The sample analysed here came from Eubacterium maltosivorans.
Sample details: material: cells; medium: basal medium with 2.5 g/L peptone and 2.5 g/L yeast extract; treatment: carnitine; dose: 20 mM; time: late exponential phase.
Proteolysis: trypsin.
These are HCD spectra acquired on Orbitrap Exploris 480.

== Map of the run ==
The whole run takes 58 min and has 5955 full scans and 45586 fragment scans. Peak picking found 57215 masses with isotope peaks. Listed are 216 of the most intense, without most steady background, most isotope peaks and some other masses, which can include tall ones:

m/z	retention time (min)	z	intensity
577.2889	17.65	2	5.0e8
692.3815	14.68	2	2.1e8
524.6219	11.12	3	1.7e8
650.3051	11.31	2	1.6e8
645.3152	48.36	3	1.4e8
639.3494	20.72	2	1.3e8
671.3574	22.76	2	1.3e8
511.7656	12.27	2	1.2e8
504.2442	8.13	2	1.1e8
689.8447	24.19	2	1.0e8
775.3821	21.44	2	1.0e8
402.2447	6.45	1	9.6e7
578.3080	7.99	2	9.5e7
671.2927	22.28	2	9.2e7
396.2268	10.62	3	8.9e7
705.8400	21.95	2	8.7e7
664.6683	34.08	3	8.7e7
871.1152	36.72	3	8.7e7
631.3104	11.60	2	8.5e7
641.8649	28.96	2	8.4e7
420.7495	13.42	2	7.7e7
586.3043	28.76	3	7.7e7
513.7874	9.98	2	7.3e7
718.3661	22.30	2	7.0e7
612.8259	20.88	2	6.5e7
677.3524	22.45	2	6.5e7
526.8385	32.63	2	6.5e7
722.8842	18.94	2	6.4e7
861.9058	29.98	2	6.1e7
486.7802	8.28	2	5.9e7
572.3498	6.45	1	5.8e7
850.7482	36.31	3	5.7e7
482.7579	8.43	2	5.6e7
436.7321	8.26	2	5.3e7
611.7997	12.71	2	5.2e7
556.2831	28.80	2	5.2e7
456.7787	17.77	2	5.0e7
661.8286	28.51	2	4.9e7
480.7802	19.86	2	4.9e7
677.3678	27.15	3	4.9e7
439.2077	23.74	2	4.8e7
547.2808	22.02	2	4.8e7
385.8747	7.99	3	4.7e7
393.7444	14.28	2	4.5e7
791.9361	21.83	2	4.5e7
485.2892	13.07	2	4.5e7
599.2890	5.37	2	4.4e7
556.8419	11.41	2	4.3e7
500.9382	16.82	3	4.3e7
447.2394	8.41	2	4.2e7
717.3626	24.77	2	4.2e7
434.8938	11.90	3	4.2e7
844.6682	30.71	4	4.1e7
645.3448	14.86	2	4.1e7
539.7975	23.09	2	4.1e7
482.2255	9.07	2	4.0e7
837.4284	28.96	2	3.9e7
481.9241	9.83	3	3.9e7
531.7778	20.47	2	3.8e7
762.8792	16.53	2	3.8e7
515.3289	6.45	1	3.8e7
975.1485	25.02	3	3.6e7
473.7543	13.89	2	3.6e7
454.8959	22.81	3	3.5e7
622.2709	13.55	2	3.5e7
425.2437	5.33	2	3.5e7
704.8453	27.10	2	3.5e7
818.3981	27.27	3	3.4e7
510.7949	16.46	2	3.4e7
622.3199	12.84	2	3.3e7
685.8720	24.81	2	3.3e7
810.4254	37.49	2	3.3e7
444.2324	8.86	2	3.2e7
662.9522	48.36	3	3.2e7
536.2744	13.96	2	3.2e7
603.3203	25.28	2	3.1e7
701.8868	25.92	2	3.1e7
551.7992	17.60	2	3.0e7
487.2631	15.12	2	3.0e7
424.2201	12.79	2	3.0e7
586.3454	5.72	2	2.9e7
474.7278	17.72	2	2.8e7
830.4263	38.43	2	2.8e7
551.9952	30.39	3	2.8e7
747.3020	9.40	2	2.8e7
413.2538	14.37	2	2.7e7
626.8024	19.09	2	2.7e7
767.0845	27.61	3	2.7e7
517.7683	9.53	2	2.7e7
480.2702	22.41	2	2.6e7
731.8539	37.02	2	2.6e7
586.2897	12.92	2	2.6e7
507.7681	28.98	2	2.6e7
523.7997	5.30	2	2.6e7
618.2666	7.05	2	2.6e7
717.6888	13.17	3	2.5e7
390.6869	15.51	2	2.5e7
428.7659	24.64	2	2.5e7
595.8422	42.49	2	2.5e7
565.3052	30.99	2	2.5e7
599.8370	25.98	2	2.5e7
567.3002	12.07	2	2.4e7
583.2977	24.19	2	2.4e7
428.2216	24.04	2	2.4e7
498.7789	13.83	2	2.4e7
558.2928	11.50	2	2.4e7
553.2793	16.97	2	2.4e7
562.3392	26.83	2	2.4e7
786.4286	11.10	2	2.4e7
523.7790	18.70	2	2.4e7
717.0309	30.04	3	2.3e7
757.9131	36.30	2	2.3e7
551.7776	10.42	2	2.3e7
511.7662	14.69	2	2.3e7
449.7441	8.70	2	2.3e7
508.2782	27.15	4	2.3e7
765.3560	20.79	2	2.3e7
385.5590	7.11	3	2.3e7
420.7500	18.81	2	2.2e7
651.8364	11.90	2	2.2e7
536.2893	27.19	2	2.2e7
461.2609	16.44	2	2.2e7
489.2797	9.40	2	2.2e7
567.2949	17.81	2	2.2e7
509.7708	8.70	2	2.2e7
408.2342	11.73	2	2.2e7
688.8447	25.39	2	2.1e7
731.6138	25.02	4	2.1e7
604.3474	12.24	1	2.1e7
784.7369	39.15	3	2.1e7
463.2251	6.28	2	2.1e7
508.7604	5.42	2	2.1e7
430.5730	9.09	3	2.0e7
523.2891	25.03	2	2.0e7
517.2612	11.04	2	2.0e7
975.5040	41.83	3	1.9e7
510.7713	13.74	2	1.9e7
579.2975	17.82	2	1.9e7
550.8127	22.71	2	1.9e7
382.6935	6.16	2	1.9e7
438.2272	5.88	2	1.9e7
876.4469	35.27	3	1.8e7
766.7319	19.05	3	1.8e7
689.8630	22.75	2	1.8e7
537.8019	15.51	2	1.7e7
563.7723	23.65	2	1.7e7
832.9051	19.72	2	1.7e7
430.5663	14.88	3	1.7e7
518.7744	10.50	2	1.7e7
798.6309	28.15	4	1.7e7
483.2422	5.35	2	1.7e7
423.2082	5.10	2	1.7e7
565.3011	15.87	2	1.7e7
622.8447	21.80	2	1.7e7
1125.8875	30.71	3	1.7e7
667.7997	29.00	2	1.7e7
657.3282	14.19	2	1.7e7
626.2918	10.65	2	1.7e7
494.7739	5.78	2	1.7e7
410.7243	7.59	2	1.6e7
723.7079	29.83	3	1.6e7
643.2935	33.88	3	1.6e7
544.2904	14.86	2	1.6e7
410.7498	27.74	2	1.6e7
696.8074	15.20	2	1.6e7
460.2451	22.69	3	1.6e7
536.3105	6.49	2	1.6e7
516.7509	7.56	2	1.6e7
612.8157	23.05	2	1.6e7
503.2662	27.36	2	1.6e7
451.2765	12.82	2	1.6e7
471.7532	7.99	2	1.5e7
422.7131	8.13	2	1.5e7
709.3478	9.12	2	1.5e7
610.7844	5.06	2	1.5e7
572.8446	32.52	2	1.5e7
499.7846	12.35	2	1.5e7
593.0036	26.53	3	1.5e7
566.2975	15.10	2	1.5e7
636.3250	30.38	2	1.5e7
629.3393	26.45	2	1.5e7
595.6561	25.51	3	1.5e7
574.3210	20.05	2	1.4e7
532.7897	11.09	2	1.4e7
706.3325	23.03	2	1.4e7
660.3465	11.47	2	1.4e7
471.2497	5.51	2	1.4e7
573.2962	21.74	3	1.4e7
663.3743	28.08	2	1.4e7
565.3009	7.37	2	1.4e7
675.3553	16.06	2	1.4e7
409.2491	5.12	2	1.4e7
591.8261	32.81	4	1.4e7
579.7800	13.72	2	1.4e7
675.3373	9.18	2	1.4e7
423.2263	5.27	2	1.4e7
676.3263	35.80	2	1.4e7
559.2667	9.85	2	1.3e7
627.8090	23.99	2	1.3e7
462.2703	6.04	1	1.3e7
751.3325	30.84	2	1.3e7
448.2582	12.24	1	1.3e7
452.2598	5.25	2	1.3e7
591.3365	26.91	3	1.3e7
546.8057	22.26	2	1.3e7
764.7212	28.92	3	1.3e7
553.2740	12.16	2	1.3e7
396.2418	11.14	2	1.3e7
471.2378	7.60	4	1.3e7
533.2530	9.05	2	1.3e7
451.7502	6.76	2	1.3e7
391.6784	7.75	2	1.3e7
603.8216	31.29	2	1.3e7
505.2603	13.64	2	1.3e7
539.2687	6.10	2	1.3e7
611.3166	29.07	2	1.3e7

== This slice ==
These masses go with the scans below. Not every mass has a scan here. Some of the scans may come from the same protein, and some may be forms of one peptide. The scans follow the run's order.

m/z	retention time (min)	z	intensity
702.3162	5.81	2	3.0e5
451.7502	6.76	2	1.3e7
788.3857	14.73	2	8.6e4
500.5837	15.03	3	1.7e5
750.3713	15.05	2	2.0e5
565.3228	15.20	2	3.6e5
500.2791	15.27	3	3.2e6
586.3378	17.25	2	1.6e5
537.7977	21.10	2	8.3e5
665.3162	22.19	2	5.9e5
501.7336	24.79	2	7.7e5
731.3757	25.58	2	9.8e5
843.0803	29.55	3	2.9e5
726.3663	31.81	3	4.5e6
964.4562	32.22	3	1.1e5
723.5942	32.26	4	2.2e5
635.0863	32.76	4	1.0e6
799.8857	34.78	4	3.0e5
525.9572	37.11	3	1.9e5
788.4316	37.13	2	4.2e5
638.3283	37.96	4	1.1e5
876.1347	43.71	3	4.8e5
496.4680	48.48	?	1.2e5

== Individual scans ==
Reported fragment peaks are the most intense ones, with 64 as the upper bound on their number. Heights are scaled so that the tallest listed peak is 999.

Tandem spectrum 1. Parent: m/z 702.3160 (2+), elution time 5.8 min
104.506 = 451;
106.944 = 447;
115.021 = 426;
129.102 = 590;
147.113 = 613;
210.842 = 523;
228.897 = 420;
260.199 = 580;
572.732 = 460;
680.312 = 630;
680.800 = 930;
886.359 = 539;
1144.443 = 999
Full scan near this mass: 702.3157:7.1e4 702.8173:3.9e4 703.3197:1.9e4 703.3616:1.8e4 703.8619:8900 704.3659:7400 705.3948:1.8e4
Match: TPGREDDDEEIK
Confidence: high, 90%
Matched peaks: b10 1144.44, y1 147.11, y1-H2O 129.10, y2 260.20, b8 886.36, b10(2+) 572.73

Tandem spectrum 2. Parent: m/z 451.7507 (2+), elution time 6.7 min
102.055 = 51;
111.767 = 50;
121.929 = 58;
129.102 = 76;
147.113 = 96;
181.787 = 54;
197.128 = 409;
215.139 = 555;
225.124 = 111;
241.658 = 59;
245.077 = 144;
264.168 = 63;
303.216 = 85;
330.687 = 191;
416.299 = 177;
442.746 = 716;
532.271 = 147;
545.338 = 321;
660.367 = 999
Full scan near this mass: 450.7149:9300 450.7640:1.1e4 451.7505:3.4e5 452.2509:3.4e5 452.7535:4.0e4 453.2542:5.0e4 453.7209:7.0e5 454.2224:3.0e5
Match: EIDELRK
Confidence: high, 95%
Matched peaks: y5 660.37, parent-H2O(2+) 442.75, a2 215.14, y4 545.34, y5(2+) 330.69, y3 416.30, DE internal 245.08, b2-H2O 225.12, y1 147.11, y2 303.22, y1-H2O 129.10, y4-H2O(2+) 264.17, a1 102.06

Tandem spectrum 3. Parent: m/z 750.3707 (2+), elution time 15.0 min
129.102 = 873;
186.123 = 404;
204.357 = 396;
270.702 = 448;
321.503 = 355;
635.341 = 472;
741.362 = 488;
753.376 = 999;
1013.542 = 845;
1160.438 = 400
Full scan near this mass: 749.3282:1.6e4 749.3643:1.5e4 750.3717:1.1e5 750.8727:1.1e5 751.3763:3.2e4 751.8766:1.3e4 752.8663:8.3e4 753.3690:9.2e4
Match: DDAGKFIGEYKEK
Confidence: high, 90%
Matched peaks: y6 753.38, y1-H2O 129.10, y8 1013.54, parent-H2O(2+) 741.36, y11(2+) 635.34, GK internal 186.12

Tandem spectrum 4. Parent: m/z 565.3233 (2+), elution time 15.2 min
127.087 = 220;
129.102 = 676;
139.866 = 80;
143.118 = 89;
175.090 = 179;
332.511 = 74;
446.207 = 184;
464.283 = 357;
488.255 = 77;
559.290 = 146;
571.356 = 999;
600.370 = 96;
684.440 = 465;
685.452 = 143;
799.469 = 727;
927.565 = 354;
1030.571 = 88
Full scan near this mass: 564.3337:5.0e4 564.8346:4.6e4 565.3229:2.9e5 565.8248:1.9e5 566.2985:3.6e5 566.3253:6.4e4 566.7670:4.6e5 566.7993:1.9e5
Match: AMKDLPVTVR
Confidence: high, 90%
Matched peaks: y5 571.36, y7 799.47, y6 684.44, y8(2+) 464.28, y8 927.57, b4 446.21, a2 175.09, b5 559.29, MKDL internal 488.26

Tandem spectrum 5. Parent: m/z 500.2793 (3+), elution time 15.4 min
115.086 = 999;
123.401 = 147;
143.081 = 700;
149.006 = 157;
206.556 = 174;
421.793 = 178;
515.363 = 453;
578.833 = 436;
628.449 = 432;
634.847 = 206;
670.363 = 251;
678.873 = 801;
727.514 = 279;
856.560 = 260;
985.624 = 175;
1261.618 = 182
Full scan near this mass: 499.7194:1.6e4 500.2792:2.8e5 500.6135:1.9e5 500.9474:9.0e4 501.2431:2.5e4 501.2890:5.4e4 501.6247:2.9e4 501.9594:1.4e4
Match: AAAENGEEVILVRK
Confidence: very high, 99%
Matched peaks: a2 115.09, y12(2+) 678.87, b2 143.08, y4 515.36, y10(2+) 578.83, y5 628.45, y6 727.51, y7 856.56, y12-NH3(2+) 670.36, y11-NH3(2+) 634.85

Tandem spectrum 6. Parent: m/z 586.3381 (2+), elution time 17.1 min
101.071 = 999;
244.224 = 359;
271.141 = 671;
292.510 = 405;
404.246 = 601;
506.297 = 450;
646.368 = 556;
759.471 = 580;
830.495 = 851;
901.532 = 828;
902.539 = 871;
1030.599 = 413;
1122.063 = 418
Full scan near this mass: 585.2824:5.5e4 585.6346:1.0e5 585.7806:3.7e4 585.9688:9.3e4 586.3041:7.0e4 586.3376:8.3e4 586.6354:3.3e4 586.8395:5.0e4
Match: AAQAALEIKEK
Confidence: very high, 99%
Matched peaks: Imm-Q 101.07, y8+i 902.54, y7 830.50, y8 901.53, b3 271.14, y3 404.25, y6 759.47, y5 646.37, y9-H2O(2+) 506.30

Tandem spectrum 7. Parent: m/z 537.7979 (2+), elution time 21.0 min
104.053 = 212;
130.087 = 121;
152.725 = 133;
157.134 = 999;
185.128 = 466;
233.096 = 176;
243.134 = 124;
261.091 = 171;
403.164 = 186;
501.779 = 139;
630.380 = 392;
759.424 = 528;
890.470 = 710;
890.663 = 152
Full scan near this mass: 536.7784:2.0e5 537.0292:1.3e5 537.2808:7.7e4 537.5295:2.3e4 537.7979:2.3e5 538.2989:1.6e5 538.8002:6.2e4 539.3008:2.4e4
Match: AIMEAAIEVK
Confidence: high, 90%
Matched peaks: a2 157.13, y8 890.47, y7 759.42, b2 185.13, y6 630.38, Imm-M 104.05, MEAA internal 403.16, ME-CO internal 233.10, ME internal 261.09, IE internal 243.13, y1-NH3 130.09

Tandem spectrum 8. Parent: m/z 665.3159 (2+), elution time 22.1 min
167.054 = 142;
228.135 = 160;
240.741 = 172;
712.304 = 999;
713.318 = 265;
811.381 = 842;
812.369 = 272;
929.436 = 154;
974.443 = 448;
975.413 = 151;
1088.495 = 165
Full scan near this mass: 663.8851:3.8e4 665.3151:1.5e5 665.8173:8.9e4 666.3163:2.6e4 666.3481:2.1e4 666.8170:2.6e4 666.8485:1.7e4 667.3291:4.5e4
Match: AGLNYVSCSPYR
Confidence: high, 90%
Matched peaks: y6 712.30, y7 811.38, y8 974.44, y9 1088.50, LN internal 228.14, b10-NH3 975.41

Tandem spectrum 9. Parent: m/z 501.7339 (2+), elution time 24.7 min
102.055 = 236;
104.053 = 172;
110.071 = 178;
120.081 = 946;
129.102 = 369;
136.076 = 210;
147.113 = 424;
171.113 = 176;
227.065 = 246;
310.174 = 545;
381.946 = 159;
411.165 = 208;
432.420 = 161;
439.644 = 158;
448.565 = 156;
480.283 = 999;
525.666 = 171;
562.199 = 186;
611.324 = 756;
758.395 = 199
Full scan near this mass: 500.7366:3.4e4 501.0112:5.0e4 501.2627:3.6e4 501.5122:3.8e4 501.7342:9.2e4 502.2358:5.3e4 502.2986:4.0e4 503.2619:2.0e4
Match: EDFMGIYK
Confidence: very high, 99%
Matched peaks: y4 480.28, Imm-F 120.08, y5 611.32, y2 310.17, y1 147.11, y1-H2O 129.10, b2-H2O 227.07, a1 102.06, Imm-Y 136.08, y6 758.40, b5-H2O 562.20, GI internal 171.11, Imm-M 104.05

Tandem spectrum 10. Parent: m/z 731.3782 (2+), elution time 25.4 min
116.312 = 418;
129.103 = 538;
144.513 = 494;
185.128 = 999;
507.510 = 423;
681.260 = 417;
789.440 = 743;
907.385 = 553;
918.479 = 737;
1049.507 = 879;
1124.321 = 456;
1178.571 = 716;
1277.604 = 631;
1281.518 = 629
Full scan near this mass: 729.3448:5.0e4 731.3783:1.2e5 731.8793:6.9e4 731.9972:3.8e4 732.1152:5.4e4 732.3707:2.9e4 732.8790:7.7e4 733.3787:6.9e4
Match: IAVEMEEEGLITK
Confidence: high, 90%
Matched peaks: b2 185.13, y9 1049.51, y7 789.44, y8 918.48, y10 1178.57, y1-H2O 129.10

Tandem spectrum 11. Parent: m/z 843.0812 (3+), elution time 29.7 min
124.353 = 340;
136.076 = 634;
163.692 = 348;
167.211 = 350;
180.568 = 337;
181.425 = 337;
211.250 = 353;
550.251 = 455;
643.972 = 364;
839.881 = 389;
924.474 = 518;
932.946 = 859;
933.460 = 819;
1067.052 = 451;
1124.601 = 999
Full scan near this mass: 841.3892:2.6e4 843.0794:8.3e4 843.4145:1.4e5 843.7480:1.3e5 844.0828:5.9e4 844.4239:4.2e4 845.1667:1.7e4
Match: VGTEYIYEGDYISLDGSAGKVYK
Confidence: low, 60%
Matched peaks: y11 1124.60, y17(2+) 932.95, Imm-Y 136.08, y9 924.47, b5 550.25

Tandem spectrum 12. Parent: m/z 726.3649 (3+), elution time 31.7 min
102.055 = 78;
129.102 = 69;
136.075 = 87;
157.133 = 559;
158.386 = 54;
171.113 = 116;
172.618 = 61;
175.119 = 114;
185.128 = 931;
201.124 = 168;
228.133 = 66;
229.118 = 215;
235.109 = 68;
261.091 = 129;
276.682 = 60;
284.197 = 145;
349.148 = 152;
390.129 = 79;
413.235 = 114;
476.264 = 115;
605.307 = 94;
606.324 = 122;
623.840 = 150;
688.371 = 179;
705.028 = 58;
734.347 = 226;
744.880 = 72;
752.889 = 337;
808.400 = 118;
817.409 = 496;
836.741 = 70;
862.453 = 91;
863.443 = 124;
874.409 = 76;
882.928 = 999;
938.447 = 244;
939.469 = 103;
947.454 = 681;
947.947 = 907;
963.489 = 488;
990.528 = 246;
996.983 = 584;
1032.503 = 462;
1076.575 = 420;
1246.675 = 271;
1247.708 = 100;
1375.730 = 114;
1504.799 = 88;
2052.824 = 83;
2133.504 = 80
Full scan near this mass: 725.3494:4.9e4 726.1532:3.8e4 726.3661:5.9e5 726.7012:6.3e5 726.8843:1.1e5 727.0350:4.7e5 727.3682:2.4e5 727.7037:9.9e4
Match: IAVEMEEEGLITKEEAVMR
Confidence: very high, 99%
Matched peaks: y15(2+) 882.93, b2 185.13, y16(2+) 947.45, y17(2+) 996.98, a2 157.13, y14(2+) 817.41, y8 963.49, y18(2+) 1032.50, y9 1076.58, y13(2+) 752.89, y11 1246.68, y16-H2O(2+) 938.45, y6 734.35, VE internal 229.12, y12(2+) 688.37, VE-CO internal 201.12, y11(2+) 623.84, b3 284.20, EM internal 261.09, y14-H2O(2+) 808.40, AV internal 171.11, y4 476.26, y12 1375.73, b4 413.24, y1 175.12, y5 605.31, y7 862.45, EME internal 390.13, Imm-E 102.06, y15-NH3(2+) 874.41

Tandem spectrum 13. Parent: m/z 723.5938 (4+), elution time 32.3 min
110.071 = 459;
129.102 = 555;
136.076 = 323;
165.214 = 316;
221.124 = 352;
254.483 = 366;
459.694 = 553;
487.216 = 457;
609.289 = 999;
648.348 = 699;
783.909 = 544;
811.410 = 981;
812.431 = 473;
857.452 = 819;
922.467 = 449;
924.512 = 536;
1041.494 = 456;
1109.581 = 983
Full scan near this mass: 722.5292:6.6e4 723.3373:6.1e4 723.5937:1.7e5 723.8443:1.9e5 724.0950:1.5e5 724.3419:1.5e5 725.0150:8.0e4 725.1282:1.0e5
Match: HYKDMQDMEFTVEKGQLYMLQTR
Confidence: high, 90%
Matched peaks: y9 1109.58, y6 811.41, y14(2+) 857.45, y5 648.35, b7(2+) 459.69, y13(2+) 783.91, y7 924.51, Imm-H 110.07, Imm-Y 136.08

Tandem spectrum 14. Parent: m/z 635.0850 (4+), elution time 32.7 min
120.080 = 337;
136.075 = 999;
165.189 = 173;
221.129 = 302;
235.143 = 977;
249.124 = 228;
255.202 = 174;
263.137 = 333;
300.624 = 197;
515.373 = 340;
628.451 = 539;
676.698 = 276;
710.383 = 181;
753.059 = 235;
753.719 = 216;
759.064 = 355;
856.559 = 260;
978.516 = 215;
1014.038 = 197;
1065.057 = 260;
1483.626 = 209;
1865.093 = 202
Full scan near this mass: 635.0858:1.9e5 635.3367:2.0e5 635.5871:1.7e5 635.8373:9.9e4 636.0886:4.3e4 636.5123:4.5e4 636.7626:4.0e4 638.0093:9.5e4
Against scan 5, this peptide measures about 1038.49 Da heavier. Shared peaks include scan 5's y4, y5 and y7.
Match: VYFTAEEAKAAAENGEEVILVRK
Confidence: high, 90%
Matched peaks: Imm-Y 136.08, a2 235.14, y5 628.45, y21(3+) 759.06, y4 515.37, Imm-F 120.08, b2 263.14, FT-CO internal 221.13, y7 856.56, FT internal 249.12, y18(2+) 978.52, y19(2+) 1014.04

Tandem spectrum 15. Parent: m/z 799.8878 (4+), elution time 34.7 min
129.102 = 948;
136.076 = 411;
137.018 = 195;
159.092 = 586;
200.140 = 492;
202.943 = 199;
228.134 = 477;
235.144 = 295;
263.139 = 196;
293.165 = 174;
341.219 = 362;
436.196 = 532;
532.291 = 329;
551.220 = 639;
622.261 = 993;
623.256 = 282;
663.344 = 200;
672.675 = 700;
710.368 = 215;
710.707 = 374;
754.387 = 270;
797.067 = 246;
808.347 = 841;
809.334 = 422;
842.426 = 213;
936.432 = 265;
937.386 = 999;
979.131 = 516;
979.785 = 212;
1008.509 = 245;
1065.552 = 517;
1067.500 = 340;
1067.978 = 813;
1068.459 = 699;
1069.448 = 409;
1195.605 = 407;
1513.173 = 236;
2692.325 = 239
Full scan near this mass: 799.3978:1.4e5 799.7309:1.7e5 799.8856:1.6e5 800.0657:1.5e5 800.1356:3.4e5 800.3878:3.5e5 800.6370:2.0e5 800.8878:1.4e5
Match: VYKGSIGTKEPELSGHFGQLMEWADSC[Propionamide]R
Confidence: low, 40%
Matched peaks: y7 937.39, y5 622.26, y6 808.35, b19(3+) 672.68, y4 551.22, Imm-W 159.09, y3 436.20, Imm-Y 136.08, b20(3+)+i 710.71, b10(2+) 532.29, a2 235.14, b22(3+) 797.07, b19(2+) 1008.51, b20(3+) 710.37, b16(2+) 842.43, b2 263.14

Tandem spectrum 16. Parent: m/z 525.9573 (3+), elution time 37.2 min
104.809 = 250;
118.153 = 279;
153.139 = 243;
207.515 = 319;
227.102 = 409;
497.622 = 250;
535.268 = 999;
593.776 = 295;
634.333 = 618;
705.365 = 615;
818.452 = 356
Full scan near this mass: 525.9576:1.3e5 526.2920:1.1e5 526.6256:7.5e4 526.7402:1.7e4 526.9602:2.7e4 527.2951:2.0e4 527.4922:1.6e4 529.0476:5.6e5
Match: LAVTFPEIAVMQTR
Confidence: high, 90%
Matched peaks: y4 535.27, y5 634.33, y6 705.37, PE internal 227.10, y7 818.45

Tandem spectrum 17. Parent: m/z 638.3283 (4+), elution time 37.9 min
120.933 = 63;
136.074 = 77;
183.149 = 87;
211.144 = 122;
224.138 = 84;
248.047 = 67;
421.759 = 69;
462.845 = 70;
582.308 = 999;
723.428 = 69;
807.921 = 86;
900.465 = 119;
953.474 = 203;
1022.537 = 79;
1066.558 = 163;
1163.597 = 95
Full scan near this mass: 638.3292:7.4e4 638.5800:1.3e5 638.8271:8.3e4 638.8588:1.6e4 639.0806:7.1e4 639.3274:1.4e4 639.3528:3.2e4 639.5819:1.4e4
Match: LTYEMIGQINSHMSVLEDITKK
Confidence: low, 60%
Matched peaks: y16(2+) 900.47, b10 1163.60, y14(2+) 807.92, y18(2+) 1022.54, Imm-Y 136.07

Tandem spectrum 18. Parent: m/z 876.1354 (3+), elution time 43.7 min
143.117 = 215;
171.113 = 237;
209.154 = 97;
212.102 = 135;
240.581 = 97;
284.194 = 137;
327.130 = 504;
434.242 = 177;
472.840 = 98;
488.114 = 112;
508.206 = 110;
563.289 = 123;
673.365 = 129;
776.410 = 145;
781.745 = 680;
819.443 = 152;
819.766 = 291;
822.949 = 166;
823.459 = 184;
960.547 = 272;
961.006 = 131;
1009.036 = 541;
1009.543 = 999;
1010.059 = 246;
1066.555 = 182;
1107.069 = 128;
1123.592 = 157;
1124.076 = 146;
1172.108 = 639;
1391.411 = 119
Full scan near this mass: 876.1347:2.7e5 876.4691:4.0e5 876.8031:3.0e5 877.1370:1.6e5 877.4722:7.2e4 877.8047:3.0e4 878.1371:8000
Match: GILPNDPFQSIDVNGVGKLVEMGVK
Confidence: high, 90%
Matched peaks: y19(2+)+i 1009.54, y22(2+) 1172.11, y19(2+) 1009.04, PND internal 327.13, y9 960.55, b2 171.11, a2 143.12, y20(2+) 1066.56, y4 434.24, y16(2+) 822.95, y21(2+) 1123.59, b3 284.19, y5 563.29

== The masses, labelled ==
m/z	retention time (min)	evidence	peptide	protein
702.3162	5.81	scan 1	TPGREDDDEEIK	PTS glucose transporter subunit IIA (A0A4P9CF28)
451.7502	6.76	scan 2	EIDELRK	Pyruvate, phosphate dikinase (A0A4V1GLK3)
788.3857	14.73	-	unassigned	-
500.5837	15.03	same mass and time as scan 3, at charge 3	DDAGKFIGEYKEK	Pyruvate, phosphate dikinase (A0A4V1GLK3)
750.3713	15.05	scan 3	DDAGKFIGEYKEK	Pyruvate, phosphate dikinase (A0A4V1GLK3)
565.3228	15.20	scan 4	AMKDLPVTVR	Pyruvate, phosphate dikinase (A0A4V1GLK3)
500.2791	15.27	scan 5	AAAENGEEVILVRK	Pyruvate, phosphate dikinase (A0A4V1GLK3)
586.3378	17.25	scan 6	AAQAALEIKEK	Pyruvate, phosphate dikinase (A0A4V1GLK3)
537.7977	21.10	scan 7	AIMEAAIEVK	Pyruvate, phosphate dikinase (A0A4V1GLK3)
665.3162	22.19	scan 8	AGLNYVSCSPYR	Pyruvate, phosphate dikinase (A0A4V1GLK3)
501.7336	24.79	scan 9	EDFMGIYK	Pyruvate, phosphate dikinase (A0A4V1GLK3)
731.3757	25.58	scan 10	IAVEMEEEGLITK	Pyruvate, phosphate dikinase (A0A4V1GLK3)
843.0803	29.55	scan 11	VGTEYIYEGDYISLDGSAGKVYK (uncertain)	Pyruvate, phosphate dikinase (A0A4V1GLK3), if the peptide is right
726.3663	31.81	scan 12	IAVEMEEEGLITKEEAVMR	Pyruvate, phosphate dikinase (A0A4V1GLK3)
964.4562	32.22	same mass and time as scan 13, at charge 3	HYKDMQDMEFTVEKGQLYMLQTR	Pyruvate, phosphate dikinase (A0A4V1GLK3)
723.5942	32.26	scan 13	HYKDMQDMEFTVEKGQLYMLQTR	Pyruvate, phosphate dikinase (A0A4V1GLK3)
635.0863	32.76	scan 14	VYFTAEEAKAAAENGEEVILVRK	Pyruvate, phosphate dikinase (A0A4V1GLK3)
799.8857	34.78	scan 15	VYKGSIGTKEPELSGHFGQLMEWADSC[Propionamide]R (only a guess)	Pyruvate, phosphate dikinase (A0A4V1GLK3), if the peptide is right
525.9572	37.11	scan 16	LAVTFPEIAVMQTR	Pyruvate, phosphate dikinase (A0A4V1GLK3)
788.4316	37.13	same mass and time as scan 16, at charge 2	LAVTFPEIAVMQTR	Pyruvate, phosphate dikinase (A0A4V1GLK3)
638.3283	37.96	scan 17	LTYEMIGQINSHMSVLEDITKK (uncertain)	Pyruvate, phosphate dikinase (A0A4V1GLK3), if the peptide is right
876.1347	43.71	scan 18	GILPNDPFQSIDVNGVGKLVEMGVK	Pyruvate, phosphate dikinase (A0A4V1GLK3)
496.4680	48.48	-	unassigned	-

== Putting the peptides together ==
- Scans 2, 3, 4, 5, 6, 7, 8, 9, 10, 12, 13, 14, 16 and 18: 14 peptides of Pyruvate, phosphate dikinase (CPZ25_001755, A0A4V1GLK3). These scans cover residues 289-295, 314-336, 348-366, 406-428, 599-616, 668-691, 779-816, 846-857 and 865-875 of its 875 residues. Scans 11, 15 and 17 may belong here too.